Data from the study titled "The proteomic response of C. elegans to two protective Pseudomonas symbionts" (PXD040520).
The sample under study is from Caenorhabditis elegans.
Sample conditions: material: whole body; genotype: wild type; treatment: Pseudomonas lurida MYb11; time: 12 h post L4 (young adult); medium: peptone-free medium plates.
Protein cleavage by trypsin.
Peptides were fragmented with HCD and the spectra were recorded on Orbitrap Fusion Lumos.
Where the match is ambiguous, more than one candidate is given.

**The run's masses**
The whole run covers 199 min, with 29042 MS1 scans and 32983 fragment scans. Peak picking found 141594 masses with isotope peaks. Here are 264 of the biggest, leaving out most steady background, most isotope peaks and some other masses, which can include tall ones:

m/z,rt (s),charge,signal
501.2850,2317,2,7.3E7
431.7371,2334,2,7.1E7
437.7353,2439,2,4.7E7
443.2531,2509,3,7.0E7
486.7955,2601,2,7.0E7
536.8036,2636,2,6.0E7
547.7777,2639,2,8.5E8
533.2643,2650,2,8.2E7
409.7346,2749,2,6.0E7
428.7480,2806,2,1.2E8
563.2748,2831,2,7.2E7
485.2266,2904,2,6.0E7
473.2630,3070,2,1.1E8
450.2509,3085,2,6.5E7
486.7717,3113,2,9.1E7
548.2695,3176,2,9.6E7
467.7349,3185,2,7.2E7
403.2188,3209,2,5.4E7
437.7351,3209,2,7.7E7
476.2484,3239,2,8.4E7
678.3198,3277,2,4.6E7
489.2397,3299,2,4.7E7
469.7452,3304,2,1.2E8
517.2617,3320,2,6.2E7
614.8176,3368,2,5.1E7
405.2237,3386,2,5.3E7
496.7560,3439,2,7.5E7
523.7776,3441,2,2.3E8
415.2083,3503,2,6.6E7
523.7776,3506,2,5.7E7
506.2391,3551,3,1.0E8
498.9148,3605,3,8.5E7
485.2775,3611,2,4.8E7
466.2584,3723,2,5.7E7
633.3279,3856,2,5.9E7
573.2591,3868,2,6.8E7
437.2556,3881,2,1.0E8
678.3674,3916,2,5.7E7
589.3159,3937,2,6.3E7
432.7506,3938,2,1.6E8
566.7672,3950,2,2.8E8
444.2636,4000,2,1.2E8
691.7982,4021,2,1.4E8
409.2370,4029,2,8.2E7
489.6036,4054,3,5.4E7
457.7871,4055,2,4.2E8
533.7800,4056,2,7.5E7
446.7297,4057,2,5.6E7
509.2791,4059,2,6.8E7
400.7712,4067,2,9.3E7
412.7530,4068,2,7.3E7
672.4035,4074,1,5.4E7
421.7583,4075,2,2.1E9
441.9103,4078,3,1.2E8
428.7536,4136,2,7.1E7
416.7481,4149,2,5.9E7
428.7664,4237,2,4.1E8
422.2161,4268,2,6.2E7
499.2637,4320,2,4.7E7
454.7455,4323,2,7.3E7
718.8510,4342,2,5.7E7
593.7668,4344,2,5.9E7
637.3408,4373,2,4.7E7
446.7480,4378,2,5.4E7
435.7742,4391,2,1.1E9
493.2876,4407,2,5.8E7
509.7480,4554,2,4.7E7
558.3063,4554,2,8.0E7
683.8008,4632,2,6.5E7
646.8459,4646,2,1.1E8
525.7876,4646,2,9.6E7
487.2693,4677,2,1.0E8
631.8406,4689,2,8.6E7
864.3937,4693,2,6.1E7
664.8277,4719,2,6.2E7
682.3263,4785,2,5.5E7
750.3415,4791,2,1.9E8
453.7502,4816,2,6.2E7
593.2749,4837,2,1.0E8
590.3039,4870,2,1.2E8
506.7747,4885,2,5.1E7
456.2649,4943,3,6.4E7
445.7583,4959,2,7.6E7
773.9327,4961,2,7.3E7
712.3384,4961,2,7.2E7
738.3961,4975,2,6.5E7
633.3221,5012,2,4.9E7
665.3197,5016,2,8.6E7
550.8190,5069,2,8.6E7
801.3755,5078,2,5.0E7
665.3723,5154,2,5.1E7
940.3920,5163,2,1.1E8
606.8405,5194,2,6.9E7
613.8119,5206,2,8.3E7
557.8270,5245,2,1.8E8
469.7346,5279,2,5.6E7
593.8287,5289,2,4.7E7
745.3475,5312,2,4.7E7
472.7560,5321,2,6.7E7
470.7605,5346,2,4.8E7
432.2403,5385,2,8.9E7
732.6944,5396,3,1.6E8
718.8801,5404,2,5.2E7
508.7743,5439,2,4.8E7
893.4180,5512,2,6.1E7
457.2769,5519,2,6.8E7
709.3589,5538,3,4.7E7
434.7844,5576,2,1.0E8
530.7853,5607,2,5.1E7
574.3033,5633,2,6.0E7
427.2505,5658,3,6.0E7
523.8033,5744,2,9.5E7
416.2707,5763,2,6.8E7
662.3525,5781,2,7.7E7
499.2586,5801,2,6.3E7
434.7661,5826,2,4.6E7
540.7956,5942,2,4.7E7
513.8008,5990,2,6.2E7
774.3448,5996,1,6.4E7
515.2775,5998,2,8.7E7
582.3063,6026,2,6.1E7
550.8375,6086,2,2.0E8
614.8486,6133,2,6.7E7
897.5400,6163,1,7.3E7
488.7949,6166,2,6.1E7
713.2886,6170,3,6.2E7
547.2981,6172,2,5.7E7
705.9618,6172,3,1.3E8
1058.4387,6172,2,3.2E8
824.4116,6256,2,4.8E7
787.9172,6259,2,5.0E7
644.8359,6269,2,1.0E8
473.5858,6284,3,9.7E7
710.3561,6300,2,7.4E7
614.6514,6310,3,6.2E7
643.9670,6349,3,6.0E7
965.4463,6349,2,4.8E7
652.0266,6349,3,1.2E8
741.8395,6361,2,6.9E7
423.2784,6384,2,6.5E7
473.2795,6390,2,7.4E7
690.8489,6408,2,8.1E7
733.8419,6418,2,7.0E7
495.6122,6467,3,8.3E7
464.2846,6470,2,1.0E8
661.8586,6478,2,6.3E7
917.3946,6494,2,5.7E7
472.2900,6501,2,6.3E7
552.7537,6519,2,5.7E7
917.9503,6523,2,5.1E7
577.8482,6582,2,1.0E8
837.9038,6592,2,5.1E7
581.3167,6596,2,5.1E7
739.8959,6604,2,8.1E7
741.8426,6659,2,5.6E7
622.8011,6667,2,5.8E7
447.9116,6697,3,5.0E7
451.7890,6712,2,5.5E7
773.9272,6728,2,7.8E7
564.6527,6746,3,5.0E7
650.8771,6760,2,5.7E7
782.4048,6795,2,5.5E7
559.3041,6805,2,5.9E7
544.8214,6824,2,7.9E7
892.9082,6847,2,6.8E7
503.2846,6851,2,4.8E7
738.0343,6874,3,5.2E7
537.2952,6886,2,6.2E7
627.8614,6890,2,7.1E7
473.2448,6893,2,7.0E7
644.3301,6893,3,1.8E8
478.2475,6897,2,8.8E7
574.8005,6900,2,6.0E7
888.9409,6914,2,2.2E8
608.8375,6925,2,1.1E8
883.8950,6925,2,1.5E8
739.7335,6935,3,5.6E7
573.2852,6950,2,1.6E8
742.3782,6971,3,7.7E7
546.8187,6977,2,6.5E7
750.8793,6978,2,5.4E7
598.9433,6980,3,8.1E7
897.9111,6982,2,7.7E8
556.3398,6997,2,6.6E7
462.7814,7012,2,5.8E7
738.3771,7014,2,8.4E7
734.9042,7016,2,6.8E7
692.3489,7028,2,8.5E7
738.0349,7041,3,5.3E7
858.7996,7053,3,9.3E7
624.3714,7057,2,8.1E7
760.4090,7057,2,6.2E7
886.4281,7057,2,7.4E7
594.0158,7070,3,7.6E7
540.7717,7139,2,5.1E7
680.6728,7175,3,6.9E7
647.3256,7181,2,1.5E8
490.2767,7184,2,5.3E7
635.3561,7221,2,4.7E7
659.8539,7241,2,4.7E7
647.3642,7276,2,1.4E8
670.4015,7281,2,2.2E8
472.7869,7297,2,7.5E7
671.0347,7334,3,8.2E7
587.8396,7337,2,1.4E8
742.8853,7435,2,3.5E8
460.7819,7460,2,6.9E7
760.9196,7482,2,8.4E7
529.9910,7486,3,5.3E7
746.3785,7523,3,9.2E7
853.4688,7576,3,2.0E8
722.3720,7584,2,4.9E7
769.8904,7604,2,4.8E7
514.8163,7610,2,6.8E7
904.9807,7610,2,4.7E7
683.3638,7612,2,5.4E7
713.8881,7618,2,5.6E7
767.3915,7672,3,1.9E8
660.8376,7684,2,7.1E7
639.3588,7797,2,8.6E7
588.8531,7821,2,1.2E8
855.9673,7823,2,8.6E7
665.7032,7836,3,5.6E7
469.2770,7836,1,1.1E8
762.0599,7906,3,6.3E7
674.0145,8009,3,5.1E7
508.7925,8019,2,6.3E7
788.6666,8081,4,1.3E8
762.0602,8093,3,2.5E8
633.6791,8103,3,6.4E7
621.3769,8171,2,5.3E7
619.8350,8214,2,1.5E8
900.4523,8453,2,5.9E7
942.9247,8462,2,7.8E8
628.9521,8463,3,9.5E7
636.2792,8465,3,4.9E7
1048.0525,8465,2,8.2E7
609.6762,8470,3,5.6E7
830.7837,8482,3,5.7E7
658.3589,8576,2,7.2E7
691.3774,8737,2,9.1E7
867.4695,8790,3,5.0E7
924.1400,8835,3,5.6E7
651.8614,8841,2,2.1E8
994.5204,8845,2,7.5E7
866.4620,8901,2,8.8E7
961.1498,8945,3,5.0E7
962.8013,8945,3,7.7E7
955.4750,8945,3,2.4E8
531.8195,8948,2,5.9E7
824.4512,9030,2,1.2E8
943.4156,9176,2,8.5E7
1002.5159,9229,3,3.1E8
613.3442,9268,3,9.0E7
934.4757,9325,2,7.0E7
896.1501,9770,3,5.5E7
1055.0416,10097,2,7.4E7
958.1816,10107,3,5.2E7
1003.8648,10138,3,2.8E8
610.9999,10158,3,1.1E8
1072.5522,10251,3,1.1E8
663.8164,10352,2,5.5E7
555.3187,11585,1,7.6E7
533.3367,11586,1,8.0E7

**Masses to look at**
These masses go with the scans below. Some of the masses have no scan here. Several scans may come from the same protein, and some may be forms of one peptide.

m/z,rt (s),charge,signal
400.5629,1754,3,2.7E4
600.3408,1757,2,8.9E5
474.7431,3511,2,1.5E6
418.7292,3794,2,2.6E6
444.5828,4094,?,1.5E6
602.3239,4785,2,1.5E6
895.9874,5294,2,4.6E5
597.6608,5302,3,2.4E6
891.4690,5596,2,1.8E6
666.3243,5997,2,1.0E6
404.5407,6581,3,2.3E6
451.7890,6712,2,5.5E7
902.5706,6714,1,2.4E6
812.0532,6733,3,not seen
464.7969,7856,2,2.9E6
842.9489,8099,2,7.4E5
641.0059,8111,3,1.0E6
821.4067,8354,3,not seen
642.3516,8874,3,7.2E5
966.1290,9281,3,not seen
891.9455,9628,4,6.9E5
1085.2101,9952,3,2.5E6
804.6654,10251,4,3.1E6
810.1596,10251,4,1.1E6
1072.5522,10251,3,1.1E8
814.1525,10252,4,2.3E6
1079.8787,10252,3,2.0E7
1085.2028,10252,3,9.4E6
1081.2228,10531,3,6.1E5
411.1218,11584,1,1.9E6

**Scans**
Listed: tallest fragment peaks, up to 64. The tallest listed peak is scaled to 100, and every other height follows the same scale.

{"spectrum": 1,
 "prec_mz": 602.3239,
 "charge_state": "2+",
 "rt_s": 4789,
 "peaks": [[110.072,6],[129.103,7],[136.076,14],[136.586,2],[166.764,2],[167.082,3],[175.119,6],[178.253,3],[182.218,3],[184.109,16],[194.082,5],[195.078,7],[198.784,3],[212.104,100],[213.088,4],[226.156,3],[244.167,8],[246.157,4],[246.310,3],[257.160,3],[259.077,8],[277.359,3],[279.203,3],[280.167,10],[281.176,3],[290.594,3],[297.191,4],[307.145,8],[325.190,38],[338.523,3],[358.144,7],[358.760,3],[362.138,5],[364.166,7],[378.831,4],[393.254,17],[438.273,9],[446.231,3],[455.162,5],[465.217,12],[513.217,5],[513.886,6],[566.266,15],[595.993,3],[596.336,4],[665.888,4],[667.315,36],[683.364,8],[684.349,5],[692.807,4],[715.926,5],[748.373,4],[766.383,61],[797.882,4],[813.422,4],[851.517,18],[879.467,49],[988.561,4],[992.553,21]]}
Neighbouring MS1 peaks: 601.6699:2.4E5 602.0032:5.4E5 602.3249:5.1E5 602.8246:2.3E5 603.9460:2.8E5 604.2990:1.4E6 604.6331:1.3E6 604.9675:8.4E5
Possible peptides:
  (+26)-ANIIVTTTGC(cam)K (prob. 80%)
Annotated peaks: 129.103 (y(1)-H2O), 184.109 (a(2)), 195.078 (b(2)-NH3), 212.104 (b(2)), 297.191 (a(3)), 307.145 (y(2)), 325.190 (b(3)), 364.166 (y(3)), 438.273 (b(4)), 465.217 (y(4)), 566.266 (y(5)), 667.315 (y(6)), 748.373 (y(7)-H2O), 766.383 (y(7)), 879.467 (y(8)), 992.553 (y(9))

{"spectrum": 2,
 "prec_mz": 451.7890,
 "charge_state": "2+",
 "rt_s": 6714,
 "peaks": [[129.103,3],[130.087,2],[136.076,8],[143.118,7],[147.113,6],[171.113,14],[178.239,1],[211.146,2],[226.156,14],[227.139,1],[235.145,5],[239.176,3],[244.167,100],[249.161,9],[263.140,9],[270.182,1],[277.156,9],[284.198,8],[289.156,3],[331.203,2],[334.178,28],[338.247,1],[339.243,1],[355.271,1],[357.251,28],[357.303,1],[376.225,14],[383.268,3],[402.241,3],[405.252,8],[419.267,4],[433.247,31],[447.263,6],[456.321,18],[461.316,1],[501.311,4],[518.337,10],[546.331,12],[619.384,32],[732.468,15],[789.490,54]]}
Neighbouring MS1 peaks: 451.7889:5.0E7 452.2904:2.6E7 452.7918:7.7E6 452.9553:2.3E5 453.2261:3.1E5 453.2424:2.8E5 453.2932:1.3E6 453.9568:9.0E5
Possible peptides:
  LGLYVLPK (prob. 99%)
Annotated peaks: 129.103 (y(1)-H2O), 130.087 (y(1)-NH3), 136.076 (immonium Y), 143.118 (a(2)), 147.113 (y(1)), 171.113 (b(2)), 211.146 (internal-LP), 226.156 (y(2)-H2O), 227.139 (y(2)-NH3), 235.145 (internal-YV-CO), 244.167 (y(2)), 249.161 (internal-LY-CO), 263.140 (internal-YV), 277.156 (internal-LY), 284.198 (b(3)), 334.178 (internal-GLY), 339.243 (y(3)-H2O), 357.251 (y(3)), 376.225 (internal-LYV), 419.267 (a(4)), 433.247 (internal-GLYV), 447.263 (b(4)), 456.321 (y(4)), 518.337 (a(5)), 546.331 (b(5)), 619.384 (y(5)), 732.468 (y(6)), 789.490 (y(7))

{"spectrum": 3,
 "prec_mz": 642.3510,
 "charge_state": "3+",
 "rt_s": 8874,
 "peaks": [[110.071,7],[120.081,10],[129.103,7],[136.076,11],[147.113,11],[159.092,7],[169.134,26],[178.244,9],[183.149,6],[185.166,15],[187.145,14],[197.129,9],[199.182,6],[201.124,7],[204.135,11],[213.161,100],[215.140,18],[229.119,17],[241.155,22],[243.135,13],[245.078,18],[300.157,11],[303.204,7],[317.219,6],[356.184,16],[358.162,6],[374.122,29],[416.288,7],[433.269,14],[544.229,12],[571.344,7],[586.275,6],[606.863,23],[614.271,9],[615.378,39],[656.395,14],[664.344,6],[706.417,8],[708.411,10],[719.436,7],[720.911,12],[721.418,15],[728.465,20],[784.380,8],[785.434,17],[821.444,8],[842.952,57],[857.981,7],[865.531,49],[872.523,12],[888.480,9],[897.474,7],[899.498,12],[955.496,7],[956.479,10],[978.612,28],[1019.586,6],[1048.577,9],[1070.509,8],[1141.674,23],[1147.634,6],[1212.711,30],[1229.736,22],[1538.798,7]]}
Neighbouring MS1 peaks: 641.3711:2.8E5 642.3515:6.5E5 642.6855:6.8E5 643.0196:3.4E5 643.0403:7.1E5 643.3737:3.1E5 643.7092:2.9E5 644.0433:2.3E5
Possible peptides:
  (+26)-TLDEEVAYLHLAQLGVK (prob. 65%)
Annotated peaks: 110.071 (immonium H), 129.103 (y(1)-H2O), 136.076 (immonium Y), 147.113 (y(1)), 201.124 (internal-LD-CO), 213.161 (a(2)), 229.119 (internal-LD), 241.155 (b(2)), 245.078 (internal-DE), 300.157 (internal-EVA), 303.204 (y(3)), 356.184 (b(3)), 358.162 (internal-LDE), 374.122 (internal-DEE), 416.288 (y(4)), 433.269 (y(8)++), 571.344 (y(10)++), 586.275 (a(5)), 606.863 (y(11)++), 614.271 (b(5)), 615.378 (y(6)), 656.395 (y(12)++), 720.911 (y(13)++), 721.418 (y(13)++ iso1), 728.465 (y(7)), 784.380 (b(7)), 785.434 (y(14)++), 842.952 (y(15)++), 865.531 (y(8)), 899.498 (y(16)++), 978.612 (y(9)), 1141.674 (y(10)), 1212.711 (y(11))

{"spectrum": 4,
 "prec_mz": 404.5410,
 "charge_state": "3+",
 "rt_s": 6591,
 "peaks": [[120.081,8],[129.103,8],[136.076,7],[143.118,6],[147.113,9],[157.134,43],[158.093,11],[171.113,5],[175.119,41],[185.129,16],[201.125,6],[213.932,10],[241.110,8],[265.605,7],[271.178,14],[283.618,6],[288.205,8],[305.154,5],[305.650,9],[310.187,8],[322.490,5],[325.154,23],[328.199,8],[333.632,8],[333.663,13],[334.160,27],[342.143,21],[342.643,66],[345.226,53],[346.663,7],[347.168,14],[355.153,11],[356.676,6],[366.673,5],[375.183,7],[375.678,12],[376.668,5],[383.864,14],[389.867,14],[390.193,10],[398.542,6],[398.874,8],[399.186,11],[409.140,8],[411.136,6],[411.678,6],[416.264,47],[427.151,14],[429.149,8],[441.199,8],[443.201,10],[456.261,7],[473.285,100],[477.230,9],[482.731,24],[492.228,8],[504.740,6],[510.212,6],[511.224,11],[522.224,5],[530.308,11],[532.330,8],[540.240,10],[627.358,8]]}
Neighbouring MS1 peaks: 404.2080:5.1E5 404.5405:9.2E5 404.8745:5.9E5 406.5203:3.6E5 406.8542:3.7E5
Possible peptides: no peptide assigned

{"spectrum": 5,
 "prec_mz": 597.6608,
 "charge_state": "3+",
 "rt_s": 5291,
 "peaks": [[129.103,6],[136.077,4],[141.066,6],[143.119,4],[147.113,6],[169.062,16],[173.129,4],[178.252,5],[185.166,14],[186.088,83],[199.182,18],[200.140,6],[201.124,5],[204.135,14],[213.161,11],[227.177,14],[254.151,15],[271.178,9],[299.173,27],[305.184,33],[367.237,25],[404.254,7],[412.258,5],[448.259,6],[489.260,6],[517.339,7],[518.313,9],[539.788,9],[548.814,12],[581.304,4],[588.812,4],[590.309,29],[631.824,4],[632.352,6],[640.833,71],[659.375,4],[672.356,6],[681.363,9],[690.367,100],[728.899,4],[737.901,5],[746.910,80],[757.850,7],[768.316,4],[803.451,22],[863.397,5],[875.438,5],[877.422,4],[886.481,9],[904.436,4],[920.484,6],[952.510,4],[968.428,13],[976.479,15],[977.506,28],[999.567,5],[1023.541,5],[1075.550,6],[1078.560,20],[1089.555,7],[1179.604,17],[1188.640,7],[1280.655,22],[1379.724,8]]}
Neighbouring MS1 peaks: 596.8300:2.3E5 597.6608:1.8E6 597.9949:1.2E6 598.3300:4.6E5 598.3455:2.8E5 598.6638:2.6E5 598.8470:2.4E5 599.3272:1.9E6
Possible peptides:
  ANIIVTTTGC(cam)KDIVTGK (prob. 99%)
Annotated peaks: 129.103 (y(1)-H2O), 147.113 (y(1)), 169.062 (b(2)-NH3), 173.129 (internal-VT-CO), 185.166 (internal-IV-CO), 186.088 (b(2)), 199.182 (internal-II-CO), 201.124 (internal-VT), 204.135 (y(2)), 213.161 (internal-IV), 227.177 (internal-II), 271.178 (a(3)), 299.173 (b(3)), 305.184 (y(3)), 404.254 (y(4)), 412.258 (b(4)), 489.260 (y(9)++), 517.339 (y(5)), 539.788 (y(10)++), 581.304 (y(11)-H2O++), 590.309 (y(11)++), 631.824 (y(12)-H2O++), 640.833 (y(12)++), 681.363 (y(13)-H2O++), 690.367 (y(13)++), 737.901 (y(14)-H2O++), 746.910 (y(14)++), 803.451 (y(15)++), 920.484 (y(8)), 977.506 (y(9)), 1078.560 (y(10)), 1179.604 (y(11)), 1280.655 (y(12)), 1379.724 (y(13))

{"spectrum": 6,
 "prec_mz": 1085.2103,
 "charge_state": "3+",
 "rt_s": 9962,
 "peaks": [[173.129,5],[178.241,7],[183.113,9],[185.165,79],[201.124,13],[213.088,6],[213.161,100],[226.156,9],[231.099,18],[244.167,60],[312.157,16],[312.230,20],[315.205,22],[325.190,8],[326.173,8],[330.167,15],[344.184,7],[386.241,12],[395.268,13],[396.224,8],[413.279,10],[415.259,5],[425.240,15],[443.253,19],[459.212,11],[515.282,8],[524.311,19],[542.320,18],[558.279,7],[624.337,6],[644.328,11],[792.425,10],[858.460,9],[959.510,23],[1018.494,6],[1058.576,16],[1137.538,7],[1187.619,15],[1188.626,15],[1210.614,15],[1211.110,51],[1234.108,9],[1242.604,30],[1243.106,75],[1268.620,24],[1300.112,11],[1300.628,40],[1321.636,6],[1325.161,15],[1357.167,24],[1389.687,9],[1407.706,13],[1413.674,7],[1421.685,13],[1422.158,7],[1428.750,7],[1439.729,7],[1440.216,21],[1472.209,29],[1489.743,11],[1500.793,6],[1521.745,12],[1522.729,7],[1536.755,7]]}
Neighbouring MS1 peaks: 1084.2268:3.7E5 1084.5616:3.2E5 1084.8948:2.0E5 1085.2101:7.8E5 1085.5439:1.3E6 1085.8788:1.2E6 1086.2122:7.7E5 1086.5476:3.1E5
Possible peptides: unknown

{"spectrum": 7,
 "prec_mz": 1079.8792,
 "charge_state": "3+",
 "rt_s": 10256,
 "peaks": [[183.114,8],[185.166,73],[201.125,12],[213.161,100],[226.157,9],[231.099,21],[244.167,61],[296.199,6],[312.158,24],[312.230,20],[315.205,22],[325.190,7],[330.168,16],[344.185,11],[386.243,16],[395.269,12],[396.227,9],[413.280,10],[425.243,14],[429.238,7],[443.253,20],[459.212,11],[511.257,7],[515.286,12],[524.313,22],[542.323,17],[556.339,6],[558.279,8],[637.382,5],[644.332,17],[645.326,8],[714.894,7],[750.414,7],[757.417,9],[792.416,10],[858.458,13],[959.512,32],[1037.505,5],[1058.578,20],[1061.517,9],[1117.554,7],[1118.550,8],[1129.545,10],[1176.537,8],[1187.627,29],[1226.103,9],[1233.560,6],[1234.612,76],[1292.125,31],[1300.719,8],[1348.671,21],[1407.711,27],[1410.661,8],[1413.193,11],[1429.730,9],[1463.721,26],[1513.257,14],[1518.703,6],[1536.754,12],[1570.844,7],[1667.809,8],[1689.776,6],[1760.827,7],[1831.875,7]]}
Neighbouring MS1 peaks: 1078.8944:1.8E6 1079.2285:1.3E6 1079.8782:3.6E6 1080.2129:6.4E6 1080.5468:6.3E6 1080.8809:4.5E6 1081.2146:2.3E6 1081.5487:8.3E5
Possible peptides:
  VIVTEIDPINALQAAMEGYEVTTLEEAAPK and a sodium ion in place of a proton (+21.982 Da), position not fixed by the fragments (prob. 90%)
Annotated peaks: 183.114 (internal-VT-H2O), 185.166 (a(2)), 201.125 (internal-VT), 213.161 (b(2)), 226.157 (y(2)-H2O), 231.099 (internal-TE), 244.167 (y(2)), 312.158 (internal-VTE-H2O), 312.230 (b(3)), 315.205 (y(3)), 325.190 (internal-PIN), 330.168 (internal-VTE), 344.185 (internal-TEI), 386.243 (y(4)), 395.269 (b(4)-H2O), 396.227 (internal-PINA), 413.280 (b(4)), 443.253 (internal-IVTE), 515.286 (y(5)), 524.313 (b(5)-H2O), 542.323 (b(5)), 644.332 (y(6)), 757.417 (y(7)), 792.416 (b(7)), 858.458 (y(8)), 959.512 (y(9)), 1058.578 (y(10)), 1061.517 (y(20)++), 1118.550 (y(21)++), 1187.627 (b(11)), 1292.125 (y(24)++), 1300.719 (b(12)), 1348.671 (y(25)++), 1407.711 (y(13)), 1413.193 (y(26)++), 1463.721 (y(27)++), 1513.257 (y(28)++), 1536.754 (y(14)), 1570.844 (b(15)), 1667.809 (y(15))

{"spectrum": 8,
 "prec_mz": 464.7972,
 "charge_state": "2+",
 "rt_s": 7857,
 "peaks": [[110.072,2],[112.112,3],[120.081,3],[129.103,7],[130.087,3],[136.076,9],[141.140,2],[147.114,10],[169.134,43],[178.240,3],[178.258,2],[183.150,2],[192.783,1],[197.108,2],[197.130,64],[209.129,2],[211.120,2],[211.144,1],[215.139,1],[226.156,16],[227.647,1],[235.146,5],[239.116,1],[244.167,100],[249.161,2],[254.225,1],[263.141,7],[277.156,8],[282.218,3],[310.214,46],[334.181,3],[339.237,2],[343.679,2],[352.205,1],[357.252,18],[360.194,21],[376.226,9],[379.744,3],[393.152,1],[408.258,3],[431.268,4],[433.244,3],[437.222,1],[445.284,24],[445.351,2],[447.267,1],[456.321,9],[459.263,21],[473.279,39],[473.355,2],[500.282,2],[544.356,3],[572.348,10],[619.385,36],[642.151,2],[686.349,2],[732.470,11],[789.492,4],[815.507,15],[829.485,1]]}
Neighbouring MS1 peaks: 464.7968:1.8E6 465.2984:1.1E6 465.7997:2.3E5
Compared with scan 2, the neutral mass is about 26.02 Da heavier. The peaks in common include that scan's y(1), y(2), y(3), y(4), y(5), y(6) and y(7). Shifted by that mass: that scan's b(2) to 197.130, b(3) to 310.214, b(4) to 473.279, b(5) to 572.348.
Possible peptides:
  (+26)-LGLYVLPK (prob. 90%)
Annotated peaks: 112.112 (a(1)), 129.103 (y(1)-H2O), 130.087 (y(1)-NH3), 136.076 (immonium Y), 147.114 (y(1)), 169.134 (a(2)), 183.150 (internal-LP-CO), 197.130 (b(2)), 211.144 (internal-LP), 226.156 (y(2)-H2O), 235.146 (internal-YV-CO), 244.167 (y(2)), 249.161 (internal-LY-CO), 263.141 (internal-YV), 277.156 (internal-LY), 282.218 (a(3)), 310.214 (b(3)), 357.252 (y(3)), 376.226 (internal-LYV), 433.244 (internal-GLYV), 445.284 (a(4)), 456.321 (y(4)), 473.279 (b(4)), 544.356 (a(5)), 572.348 (b(5)), 619.385 (y(5)), 732.470 (y(6)), 789.492 (y(7))

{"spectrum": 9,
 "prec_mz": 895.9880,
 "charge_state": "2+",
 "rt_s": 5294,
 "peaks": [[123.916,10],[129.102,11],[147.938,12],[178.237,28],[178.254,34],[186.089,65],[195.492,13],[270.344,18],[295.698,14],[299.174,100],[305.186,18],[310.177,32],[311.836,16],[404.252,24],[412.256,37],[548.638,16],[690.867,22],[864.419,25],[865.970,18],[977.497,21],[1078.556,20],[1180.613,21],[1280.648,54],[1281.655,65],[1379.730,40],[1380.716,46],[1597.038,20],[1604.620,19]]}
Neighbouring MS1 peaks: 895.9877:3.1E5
Same neutral mass as scan 5, in a different charge state and at about the same time. The peaks in common include scan 5's b(3), b(4), y(3), y(4), y(9), y(10), y(12) and y(13).
Possible peptides:
  ANIIVTTTGC(cam)KDIVTGK (prob. 99%)
Annotated peaks: 129.102 (y(1)-H2O), 186.089 (b(2)), 299.174 (b(3)), 305.186 (y(3)), 404.252 (y(4)), 412.256 (b(4)), 977.497 (y(9)), 1078.556 (y(10)), 1280.648 (y(12)), 1281.655 (y(12) iso1), 1379.730 (y(13))

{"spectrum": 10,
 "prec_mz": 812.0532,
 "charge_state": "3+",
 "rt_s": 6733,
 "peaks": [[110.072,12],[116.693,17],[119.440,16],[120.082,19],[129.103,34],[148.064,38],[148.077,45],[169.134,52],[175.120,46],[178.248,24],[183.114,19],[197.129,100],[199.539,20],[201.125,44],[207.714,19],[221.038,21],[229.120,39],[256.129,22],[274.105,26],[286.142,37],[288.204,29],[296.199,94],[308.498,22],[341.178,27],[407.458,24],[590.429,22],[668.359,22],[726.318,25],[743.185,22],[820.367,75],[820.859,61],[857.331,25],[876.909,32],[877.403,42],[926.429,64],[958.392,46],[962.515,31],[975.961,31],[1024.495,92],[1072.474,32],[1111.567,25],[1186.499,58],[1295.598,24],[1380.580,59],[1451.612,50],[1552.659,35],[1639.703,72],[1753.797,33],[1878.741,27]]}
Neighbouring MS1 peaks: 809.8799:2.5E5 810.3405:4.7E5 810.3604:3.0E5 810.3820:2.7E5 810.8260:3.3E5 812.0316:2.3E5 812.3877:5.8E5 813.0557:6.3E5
Possible peptides:
  LDGTPVVISTAGHDLTC(cam)AQYC(cam)R (prob. 99%)
Annotated peaks: 110.072 (immonium H), 169.134 (internal-PV-CO), 175.120 (y(1)), 197.129 (internal-PV), 201.125 (a(2)), 229.120 (b(2)), 256.129 (internal-GTP), 274.105 (internal-DGT), 286.142 (b(3)), 296.199 (internal-PVV), 726.318 (y(12)++), 820.367 (y(14)++), 857.331 (y(6)), 876.909 (y(15)++), 877.403 (y(15)++ iso1), 926.429 (y(16)++), 958.392 (y(7)), 975.961 (y(17)++), 1024.495 (y(18)++), 1186.499 (y(9)), 1380.580 (y(11)), 1451.612 (y(12)), 1552.659 (y(13)), 1639.703 (y(14))

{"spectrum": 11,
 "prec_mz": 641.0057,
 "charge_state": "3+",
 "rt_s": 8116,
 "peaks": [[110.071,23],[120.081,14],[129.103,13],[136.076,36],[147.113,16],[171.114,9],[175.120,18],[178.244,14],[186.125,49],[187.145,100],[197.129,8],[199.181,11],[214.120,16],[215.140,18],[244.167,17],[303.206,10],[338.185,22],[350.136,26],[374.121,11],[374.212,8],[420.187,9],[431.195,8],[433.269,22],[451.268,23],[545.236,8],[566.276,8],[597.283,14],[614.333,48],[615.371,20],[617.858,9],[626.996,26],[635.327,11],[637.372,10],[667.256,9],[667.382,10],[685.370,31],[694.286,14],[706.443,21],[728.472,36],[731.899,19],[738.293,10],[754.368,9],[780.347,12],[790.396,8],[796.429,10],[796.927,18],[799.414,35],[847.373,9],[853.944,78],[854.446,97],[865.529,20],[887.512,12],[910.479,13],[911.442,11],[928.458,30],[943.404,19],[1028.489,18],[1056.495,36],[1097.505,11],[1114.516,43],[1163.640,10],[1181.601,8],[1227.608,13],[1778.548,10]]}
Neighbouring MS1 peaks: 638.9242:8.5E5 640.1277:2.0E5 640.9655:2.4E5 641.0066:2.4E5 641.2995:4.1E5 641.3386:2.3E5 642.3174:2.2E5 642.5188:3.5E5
Possible peptides: no confident match

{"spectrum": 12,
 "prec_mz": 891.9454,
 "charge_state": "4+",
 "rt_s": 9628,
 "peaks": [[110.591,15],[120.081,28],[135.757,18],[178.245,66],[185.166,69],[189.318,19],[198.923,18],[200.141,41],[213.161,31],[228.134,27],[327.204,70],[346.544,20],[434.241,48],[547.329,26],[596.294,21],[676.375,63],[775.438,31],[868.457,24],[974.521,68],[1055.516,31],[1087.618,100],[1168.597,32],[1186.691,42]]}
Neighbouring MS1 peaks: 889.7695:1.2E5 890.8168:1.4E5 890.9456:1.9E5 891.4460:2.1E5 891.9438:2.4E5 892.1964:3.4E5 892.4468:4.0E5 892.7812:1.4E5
Possible peptides:
  LVNLGC(cam)ATGHPSFVM(ox)SNSFTNQVLAQVELWTK (prob. 90%)
Annotated peaks: 120.081 (immonium F), 185.166 (a(2)), 200.141 (internal-NL-CO), 213.161 (b(2)), 228.134 (internal-NL), 327.204 (b(3)), 434.241 (y(3)), 547.329 (y(4)), 676.375 (y(5)), 775.438 (y(6)), 1087.618 (y(9)), 1186.691 (y(10))

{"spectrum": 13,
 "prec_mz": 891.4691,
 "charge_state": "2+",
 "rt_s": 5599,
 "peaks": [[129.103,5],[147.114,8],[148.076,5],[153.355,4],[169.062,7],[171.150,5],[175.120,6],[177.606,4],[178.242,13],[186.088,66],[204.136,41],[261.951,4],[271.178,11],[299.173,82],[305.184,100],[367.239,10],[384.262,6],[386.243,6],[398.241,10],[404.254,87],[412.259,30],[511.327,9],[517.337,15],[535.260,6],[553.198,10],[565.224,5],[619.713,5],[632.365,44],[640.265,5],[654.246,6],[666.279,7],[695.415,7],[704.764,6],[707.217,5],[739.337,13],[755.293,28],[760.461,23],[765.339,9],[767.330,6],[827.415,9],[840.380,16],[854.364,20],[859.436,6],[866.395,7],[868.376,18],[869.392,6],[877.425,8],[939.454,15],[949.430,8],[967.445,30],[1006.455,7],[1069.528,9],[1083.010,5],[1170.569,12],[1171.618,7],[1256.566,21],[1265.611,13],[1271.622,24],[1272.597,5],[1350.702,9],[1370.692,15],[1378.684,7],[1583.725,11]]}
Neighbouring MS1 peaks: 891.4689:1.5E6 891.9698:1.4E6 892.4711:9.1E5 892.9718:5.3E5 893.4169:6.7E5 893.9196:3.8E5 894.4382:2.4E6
Against scan 5, this peptide measures about 9.04 Da lighter. Recurring here: scan 5's b(2), b(3), b(4), y(1), y(2), y(3), y(4) and y(5). Shifted by that mass: that scan's y(10) to 1069.528, y(11) to 1170.569, y(12) to 1271.622, y(13) to 1370.692.
Possible peptides:
  ANIIVTTTGC(triox)KDIVTGK (prob. 85%)
Annotated peaks: 129.103 (y(1)-H2O), 147.114 (y(1)), 169.062 (b(2)-NH3), 186.088 (b(2)), 204.136 (y(2)), 271.178 (a(3)), 299.173 (b(3)), 305.184 (y(3)), 384.262 (a(4)), 386.243 (y(4)-H2O), 404.254 (y(4)), 412.259 (b(4)), 511.327 (b(5)), 517.337 (y(5)), 632.365 (y(6)), 695.415 (b(7)-H2O), 760.461 (y(7)), 1069.528 (y(10)), 1170.569 (y(11)), 1265.611 (b(12)), 1271.622 (y(12)), 1370.692 (y(13))

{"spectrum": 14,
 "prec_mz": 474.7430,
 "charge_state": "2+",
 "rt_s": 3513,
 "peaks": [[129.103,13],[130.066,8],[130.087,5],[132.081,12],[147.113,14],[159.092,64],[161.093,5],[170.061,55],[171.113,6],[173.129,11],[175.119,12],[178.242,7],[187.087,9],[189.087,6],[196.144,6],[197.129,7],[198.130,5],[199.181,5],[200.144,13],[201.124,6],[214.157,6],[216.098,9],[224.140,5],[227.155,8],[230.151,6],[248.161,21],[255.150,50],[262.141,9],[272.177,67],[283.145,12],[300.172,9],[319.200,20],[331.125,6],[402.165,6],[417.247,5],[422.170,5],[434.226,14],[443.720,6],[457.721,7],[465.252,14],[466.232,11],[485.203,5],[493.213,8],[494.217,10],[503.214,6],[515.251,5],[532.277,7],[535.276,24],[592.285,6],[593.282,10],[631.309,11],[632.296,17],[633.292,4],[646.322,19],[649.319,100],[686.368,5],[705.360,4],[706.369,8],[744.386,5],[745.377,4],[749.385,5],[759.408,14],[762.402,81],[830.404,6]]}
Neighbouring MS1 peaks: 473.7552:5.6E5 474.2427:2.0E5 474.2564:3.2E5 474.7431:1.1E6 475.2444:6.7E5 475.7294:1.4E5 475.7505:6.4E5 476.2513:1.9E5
Possible peptides:
  WLNTN(deam)ATK (prob. 99%)
Annotated peaks: 129.103 (y(1)-H2O), 130.087 (y(1)-NH3), 147.113 (y(1)), 159.092 (immonium W), 216.098 (internal-NT), 230.151 (y(2)-H2O), 248.161 (y(2)), 272.177 (a(2)), 300.172 (b(2)), 319.200 (y(3)), 331.125 (internal-NTN(deam)), 402.165 (internal-NTN(deam)A), 434.226 (y(4)), 466.232 (prec-NH3++), 535.276 (y(5)), 631.309 (y(6)-H2O), 632.296 (y(6)-NH3), 649.319 (y(6)), 744.386 (y(7)-H2O), 745.377 (y(7)-NH3), 762.402 (y(7))

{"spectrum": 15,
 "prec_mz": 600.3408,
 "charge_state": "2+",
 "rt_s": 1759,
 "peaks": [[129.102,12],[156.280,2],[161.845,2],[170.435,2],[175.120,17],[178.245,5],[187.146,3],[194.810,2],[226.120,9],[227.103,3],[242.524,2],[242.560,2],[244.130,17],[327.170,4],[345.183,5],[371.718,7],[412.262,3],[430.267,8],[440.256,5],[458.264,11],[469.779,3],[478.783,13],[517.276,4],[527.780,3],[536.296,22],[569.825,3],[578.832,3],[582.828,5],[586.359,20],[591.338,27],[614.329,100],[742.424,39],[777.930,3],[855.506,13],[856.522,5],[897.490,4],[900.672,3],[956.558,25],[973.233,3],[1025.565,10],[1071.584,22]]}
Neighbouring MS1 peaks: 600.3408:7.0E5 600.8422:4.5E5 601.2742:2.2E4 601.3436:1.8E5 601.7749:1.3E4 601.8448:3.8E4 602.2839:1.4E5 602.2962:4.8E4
Possible peptides:
  KDTIKPQVDR (prob. 99%)
Annotated peaks: 175.120 (y(1)), 226.120 (b(2)-H2O), 227.103 (b(2)-NH3), 244.130 (b(2)), 327.170 (b(3)-H2O), 371.718 (y(6)++), 430.267 (a(4)), 440.256 (b(4)-H2O), 458.264 (b(4)), 469.779 (y(8)-H2O++), 478.783 (y(8)++), 517.276 (y(4)), 527.780 (y(9)-NH3++), 536.296 (y(9)++), 586.359 (b(5)), 591.338 (prec-H2O++), 614.329 (y(5)), 742.424 (y(6)), 855.506 (y(7)), 956.558 (y(8)), 1025.565 (b(9)), 1071.584 (y(9))

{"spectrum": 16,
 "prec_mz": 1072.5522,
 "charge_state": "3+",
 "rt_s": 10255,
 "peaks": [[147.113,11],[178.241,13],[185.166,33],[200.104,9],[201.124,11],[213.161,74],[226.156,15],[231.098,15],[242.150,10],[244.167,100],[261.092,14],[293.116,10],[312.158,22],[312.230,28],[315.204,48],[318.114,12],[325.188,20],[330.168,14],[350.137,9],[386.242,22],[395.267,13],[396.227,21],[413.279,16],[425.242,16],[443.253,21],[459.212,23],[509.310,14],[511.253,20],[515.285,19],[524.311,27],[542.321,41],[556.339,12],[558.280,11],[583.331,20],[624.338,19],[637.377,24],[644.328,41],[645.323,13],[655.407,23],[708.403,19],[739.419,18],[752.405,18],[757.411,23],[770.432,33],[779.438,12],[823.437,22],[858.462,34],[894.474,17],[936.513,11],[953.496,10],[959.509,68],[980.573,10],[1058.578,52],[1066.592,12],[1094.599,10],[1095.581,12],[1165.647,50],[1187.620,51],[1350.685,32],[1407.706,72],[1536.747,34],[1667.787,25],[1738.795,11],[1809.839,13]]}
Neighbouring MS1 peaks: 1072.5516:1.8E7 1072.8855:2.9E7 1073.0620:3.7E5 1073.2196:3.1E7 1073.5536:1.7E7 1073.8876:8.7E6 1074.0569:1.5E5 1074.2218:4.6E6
Compared with scan 7, the neutral mass is about 21.98 Da lighter. The peaks in common include that scan's y(6), y(7), y(8), y(9), y(10), y(13), y(14) and y(15). Shifted by that mass: scan 7's b(7) to 770.432, b(11) to 1165.647.
Possible peptides:
  VIVTEIDPINALQAAMEGYEVTTLEEAAPK (prob. 99%)
Annotated peaks: 147.113 (y(1)), 185.166 (a(2)), 200.104 (internal-QA), 201.124 (internal-VT), 213.161 (b(2)), 226.156 (y(2)-H2O), 231.098 (internal-TE), 242.150 (internal-LQ), 244.167 (y(2)), 261.092 (internal-ME), 293.116 (internal-YE), 312.158 (internal-VTE-H2O), 312.230 (b(3)), 315.204 (y(3)), 318.114 (internal-MEG), 325.188 (internal-PIN), 330.168 (internal-VTE), 350.137 (internal-EGY), 386.242 (y(4)), 395.267 (b(4)-H2O), 396.227 (internal-PINA), 413.279 (b(4)), 443.253 (internal-IVTE), 459.212 (internal-TEID), 509.310 (internal-PINAL), 515.285 (y(5)), 524.311 (b(5)-H2O), 542.321 (b(5)), 644.328 (y(6)), 655.407 (b(6)), 757.411 (y(7)), 770.432 (b(7)), 858.462 (y(8)), 959.509 (y(9)), 980.573 (b(9)), 1058.578 (y(10)), 1165.647 (b(11)), 1187.620 (y(11)), 1350.685 (y(12)), 1407.706 (y(13)), 1536.747 (y(14)), 1667.787 (y(15))

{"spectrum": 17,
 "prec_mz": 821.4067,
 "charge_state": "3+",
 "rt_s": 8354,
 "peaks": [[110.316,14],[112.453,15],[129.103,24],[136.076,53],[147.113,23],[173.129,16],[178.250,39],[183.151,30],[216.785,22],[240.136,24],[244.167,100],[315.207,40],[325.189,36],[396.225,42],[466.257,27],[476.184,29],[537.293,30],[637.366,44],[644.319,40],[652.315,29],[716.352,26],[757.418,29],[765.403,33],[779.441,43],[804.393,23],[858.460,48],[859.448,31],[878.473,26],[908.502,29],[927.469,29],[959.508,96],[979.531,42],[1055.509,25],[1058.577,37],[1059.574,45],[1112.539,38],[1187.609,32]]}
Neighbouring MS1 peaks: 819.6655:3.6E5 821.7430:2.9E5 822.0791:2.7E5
Against scan 16, this peptide measures about 753.44 Da lighter. Recurring here: scan 16's y(2), y(3), y(6), y(7), y(8), y(9), y(10) and y(11).
Possible peptides:
  PINALQAAM(ox)EGYEVTTLEEAAPK (prob. 99%)
Annotated peaks: 129.103 (y(1)-H2O), 136.076 (immonium Y), 147.113 (y(1)), 183.151 (a(2)), 240.136 (internal-AAP), 244.167 (y(2)), 315.207 (y(3)), 325.189 (b(3)), 396.225 (b(4)), 637.366 (b(6)), 644.319 (y(6)), 757.418 (y(7)), 779.441 (b(8)), 858.460 (y(8)), 959.508 (y(9)), 1055.509 (b(10)), 1058.577 (y(10)), 1059.574 (y(10) iso1), 1112.539 (b(11)), 1187.609 (y(11))

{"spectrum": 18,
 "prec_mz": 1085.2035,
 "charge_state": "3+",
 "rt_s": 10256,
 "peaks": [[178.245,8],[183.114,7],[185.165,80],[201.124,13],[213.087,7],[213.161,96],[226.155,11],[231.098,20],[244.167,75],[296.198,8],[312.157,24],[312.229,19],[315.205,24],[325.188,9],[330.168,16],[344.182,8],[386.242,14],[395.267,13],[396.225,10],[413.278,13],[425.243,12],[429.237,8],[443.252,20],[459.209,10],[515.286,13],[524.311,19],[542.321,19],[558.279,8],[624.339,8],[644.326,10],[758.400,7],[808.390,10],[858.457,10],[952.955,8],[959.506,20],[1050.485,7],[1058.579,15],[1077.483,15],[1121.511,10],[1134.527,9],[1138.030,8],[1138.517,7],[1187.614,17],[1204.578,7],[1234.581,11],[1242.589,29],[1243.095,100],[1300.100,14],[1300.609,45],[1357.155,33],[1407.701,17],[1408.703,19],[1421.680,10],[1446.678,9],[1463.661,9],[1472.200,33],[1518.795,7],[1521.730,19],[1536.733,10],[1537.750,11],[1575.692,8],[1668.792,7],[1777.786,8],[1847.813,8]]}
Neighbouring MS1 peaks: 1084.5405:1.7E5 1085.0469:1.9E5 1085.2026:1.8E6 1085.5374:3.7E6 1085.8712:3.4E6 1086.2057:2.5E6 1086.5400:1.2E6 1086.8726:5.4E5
Relative to scan 16, this peptide measures about 37.95 Da heavier. The peaks in common include that scan's y(4), y(5), y(6), y(8), y(9), y(10), y(11) and y(13).
Possible peptides:
  VIVTEIDPINALQAAMEGYEVTTLEEAAPK plus a potassium ion in place of a proton (+37.956 Da), site not determined (prob. 90%)
Annotated peaks: 183.114 (internal-VT-H2O), 185.165 (a(2)), 201.124 (internal-VT), 213.087 (internal-DP), 213.161 (b(2)), 226.155 (y(2)-H2O), 231.098 (internal-TE), 244.167 (y(2)), 312.157 (internal-VTE-H2O), 312.229 (b(3)), 315.205 (y(3)), 325.188 (internal-PIN), 330.168 (internal-VTE), 344.182 (internal-TEI), 386.242 (y(4)), 395.267 (b(4)-H2O), 396.225 (internal-PINA), 413.278 (b(4)), 443.252 (internal-IVTE), 459.209 (internal-TEID), 515.286 (y(5)), 524.311 (b(5)-H2O), 542.321 (b(5)), 644.326 (y(6)), 858.457 (y(8)), 959.506 (y(9)), 1058.579 (y(10)), 1187.614 (y(11)), 1242.589 (y(23)++), 1300.100 (y(24)++), 1407.701 (y(13)), 1408.703 (y(13) iso1), 1847.813 (y(17))

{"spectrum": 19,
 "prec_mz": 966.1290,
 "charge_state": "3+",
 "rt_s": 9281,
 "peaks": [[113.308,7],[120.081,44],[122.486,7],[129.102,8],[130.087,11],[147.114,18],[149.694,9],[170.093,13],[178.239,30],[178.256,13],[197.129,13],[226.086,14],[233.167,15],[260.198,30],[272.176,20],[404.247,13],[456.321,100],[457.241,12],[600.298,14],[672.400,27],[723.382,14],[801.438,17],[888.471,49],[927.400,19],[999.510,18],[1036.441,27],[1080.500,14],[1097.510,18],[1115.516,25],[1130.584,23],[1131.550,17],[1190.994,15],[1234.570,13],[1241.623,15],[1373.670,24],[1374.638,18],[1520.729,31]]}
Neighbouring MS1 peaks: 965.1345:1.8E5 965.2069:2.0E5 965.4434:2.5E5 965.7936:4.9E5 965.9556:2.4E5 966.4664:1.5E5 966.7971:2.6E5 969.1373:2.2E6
Possible peptides:
  WLATGGEDDVAFLFDQNQSESEPVLK picked at isotope +1 (prob. 90%)
Annotated peaks: 120.081 (immonium F), 129.102 (y(1)-H2O), 130.087 (y(1)-NH3), 147.114 (y(1)), 197.129 (internal-PV), 260.198 (y(2)), 272.176 (a(2)), 456.321 (y(4)), 672.400 (y(6)), 801.438 (y(7)), 888.471 (y(8)), 927.400 (b(9)-H2O), 999.510 (y(9)-NH3), 1097.510 (b(11)-H2O), 1115.516 (b(11)), 1130.584 (y(10)), 1241.623 (y(11)-NH3), 1373.670 (y(12)), 1520.729 (y(13))

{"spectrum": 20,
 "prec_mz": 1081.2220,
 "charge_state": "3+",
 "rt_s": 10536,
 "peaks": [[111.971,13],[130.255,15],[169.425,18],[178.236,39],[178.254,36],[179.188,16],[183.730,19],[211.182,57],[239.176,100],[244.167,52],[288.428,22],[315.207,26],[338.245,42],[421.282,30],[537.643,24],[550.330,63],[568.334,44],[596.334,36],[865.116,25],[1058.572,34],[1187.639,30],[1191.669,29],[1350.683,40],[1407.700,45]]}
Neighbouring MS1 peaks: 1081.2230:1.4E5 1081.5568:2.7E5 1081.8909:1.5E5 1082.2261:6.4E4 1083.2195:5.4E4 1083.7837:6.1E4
Possible peptides:
  (+26)-VIVTEIDPINALQAAMEGYEVTTLEEAAPK (prob. 40%)
Annotated peaks: 211.182 (a(2)), 239.176 (b(2)), 244.167 (y(2)), 315.207 (y(3)), 338.245 (b(3)), 421.282 (b(4)-H2O), 550.330 (b(5)-H2O), 568.334 (b(5)), 1058.572 (y(10)), 1187.639 (y(11)), 1191.669 (b(11)), 1350.683 (y(12)), 1407.700 (y(13))

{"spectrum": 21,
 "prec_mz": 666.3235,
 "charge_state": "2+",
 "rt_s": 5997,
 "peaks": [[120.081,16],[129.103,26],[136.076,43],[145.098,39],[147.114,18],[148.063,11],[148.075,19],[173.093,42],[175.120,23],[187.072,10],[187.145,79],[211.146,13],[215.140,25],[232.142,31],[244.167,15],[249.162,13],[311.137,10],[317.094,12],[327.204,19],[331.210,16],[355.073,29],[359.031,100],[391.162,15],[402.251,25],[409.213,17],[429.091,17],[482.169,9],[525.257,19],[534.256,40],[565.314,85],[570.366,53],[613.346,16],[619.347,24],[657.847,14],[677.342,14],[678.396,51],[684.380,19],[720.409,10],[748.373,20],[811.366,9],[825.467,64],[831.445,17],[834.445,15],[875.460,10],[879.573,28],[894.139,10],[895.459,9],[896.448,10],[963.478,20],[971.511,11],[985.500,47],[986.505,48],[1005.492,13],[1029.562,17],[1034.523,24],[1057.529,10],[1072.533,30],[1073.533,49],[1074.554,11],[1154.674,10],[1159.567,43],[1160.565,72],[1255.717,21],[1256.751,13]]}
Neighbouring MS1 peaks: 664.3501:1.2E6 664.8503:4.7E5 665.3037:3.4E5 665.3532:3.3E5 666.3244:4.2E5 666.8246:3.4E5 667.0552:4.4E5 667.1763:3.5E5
Possible peptides:
  TASSC(cam)FIYAVGR (prob. 99%)
Annotated peaks: 120.081 (immonium F), 136.076 (immonium Y), 145.098 (a(2)), 173.093 (b(2)), 175.120 (y(1)), 232.142 (y(2)), 331.210 (y(3)), 402.251 (y(4)), 565.314 (y(5)), 678.396 (y(6)), 825.467 (y(7)), 985.500 (y(8)), 986.505 (y(8) iso1), 1072.533 (y(9)), 1159.567 (y(10))

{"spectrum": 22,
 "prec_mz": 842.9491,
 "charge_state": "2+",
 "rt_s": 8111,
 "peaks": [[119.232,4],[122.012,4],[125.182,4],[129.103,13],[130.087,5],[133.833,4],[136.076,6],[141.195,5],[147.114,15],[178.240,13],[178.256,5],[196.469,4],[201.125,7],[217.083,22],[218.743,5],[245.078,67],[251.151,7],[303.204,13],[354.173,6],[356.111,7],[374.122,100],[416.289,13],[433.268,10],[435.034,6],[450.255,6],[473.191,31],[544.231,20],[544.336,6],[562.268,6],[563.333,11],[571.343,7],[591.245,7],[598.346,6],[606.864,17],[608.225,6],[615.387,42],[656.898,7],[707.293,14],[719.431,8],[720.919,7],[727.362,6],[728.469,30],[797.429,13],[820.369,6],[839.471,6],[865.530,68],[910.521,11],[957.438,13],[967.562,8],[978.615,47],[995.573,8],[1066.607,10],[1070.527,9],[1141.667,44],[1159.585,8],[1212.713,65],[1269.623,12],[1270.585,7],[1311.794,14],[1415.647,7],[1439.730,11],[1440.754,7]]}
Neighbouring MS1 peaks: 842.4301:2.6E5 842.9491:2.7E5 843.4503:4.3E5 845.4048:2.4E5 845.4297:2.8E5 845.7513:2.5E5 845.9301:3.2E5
Possible peptides:
  DEEVAYLHLAQLGVK (prob. 99%)
Annotated peaks: 129.103 (y(1)-H2O), 130.087 (y(1)-NH3), 136.076 (immonium Y), 147.114 (y(1)), 217.083 (a(2)), 245.078 (b(2)), 251.151 (internal-LH), 303.204 (y(3)), 356.111 (b(3)-H2O), 374.122 (b(3)), 416.289 (y(4)), 433.268 (y(8)++), 473.191 (b(4)), 544.231 (b(5)), 571.343 (y(10)++), 598.346 (y(11)-NH3++), 606.864 (y(11)++), 615.387 (y(6)), 707.293 (b(6)), 720.919 (y(13)++), 728.469 (y(7)), 820.369 (b(7)), 865.530 (y(8)), 957.438 (b(8)), 978.615 (y(9)), 1070.527 (b(9)), 1141.667 (y(10)), 1212.713 (y(11)), 1269.623 (b(11)), 1311.794 (y(12)), 1439.730 (b(13))

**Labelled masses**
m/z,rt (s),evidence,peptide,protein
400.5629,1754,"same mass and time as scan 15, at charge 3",KDTIKPQVDR,ahcy-1
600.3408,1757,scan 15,KDTIKPQVDR,ahcy-1
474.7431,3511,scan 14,WLNTN(deam)ATK,ahcy-1
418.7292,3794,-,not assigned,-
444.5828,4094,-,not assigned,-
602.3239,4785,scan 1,(+26)-ANIIVTTTGC(cam)K (uncertain),"ahcy-1, if the peptide is right"
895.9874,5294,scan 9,ANIIVTTTGC(cam)KDIVTGK,ahcy-1
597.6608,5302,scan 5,ANIIVTTTGC(cam)KDIVTGK,ahcy-1
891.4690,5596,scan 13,ANIIVTTTGC(triox)KDIVTGK,ahcy-1
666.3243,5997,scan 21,TASSC(cam)FIYAVGR,noah-2
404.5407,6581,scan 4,not assigned,-
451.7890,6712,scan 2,LGLYVLPK,ahcy-1
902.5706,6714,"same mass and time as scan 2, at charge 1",LGLYVLPK,ahcy-1
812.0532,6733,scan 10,LDGTPVVISTAGHDLTC(cam)AQYC(cam)R,noah-2
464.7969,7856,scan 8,(+26)-LGLYVLPK,ahcy-1
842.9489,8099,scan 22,DEEVAYLHLAQLGVK,ahcy-1
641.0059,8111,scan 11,not assigned,-
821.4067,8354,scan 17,PINALQAAM(ox)EGYEVTTLEEAAPK,ahcy-1
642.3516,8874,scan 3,(+26)-TLDEEVAYLHLAQLGVK (uncertain),"ahcy-1, if the peptide is right"
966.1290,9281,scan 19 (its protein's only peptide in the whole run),WLATGGEDDVAFLFDQNQSESEPVLK picked at isotope +1,WD_REPEATS_REGION domain-containing protein (E0R7L2) (rests on one peptide)
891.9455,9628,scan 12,LVNLGC(cam)ATGHPSFVM(ox)SNSFTNQVLAQVELWTK,ahcy-1
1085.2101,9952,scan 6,not assigned,-
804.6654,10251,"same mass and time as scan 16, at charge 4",VIVTEIDPINALQAAMEGYEVTTLEEAAPK,ahcy-1
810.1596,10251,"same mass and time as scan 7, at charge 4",VIVTEIDPINALQAAMEGYEVTTLEEAAPK + a sodium ion in place of a proton (+21.982 Da) (site open),ahcy-1
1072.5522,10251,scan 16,VIVTEIDPINALQAAMEGYEVTTLEEAAPK,ahcy-1
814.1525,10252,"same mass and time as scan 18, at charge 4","VIVTEIDPINALQAAMEGYEVTTLEEAAPK, carrying a potassium ion in place of a proton (+37.956 Da) at an undetermined site",ahcy-1
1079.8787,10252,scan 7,VIVTEIDPINALQAAMEGYEVTTLEEAAPK + a sodium ion in place of a proton (+21.982 Da) (site open),ahcy-1
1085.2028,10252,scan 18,"VIVTEIDPINALQAAMEGYEVTTLEEAAPK plus a potassium ion in place of a proton (+37.956 Da), site not determined",ahcy-1
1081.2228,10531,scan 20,(+26)-VIVTEIDPINALQAAMEGYEVTTLEEAAPK (only a guess),"ahcy-1, if the peptide is right"
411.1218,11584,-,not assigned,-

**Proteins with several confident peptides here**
- Scans 2, 5, 7, 8, 9, 12, 13, 14, 15, 16, 17, 18 and 22: 8 peptides of Adenosylhomocysteinase (ahcy-1, P27604). These scans cover residues 241-287, 312-329, 346-377, 386-393 and 396-410 of its 437 residues. Scans 1, 3 and 20 may belong here too.
- Scans 10 and 21: 2 peptides of PAN domain protein (noah-2, Q9XUE5). These scans cover residues 37-58 and 353-364 of its 741 residues.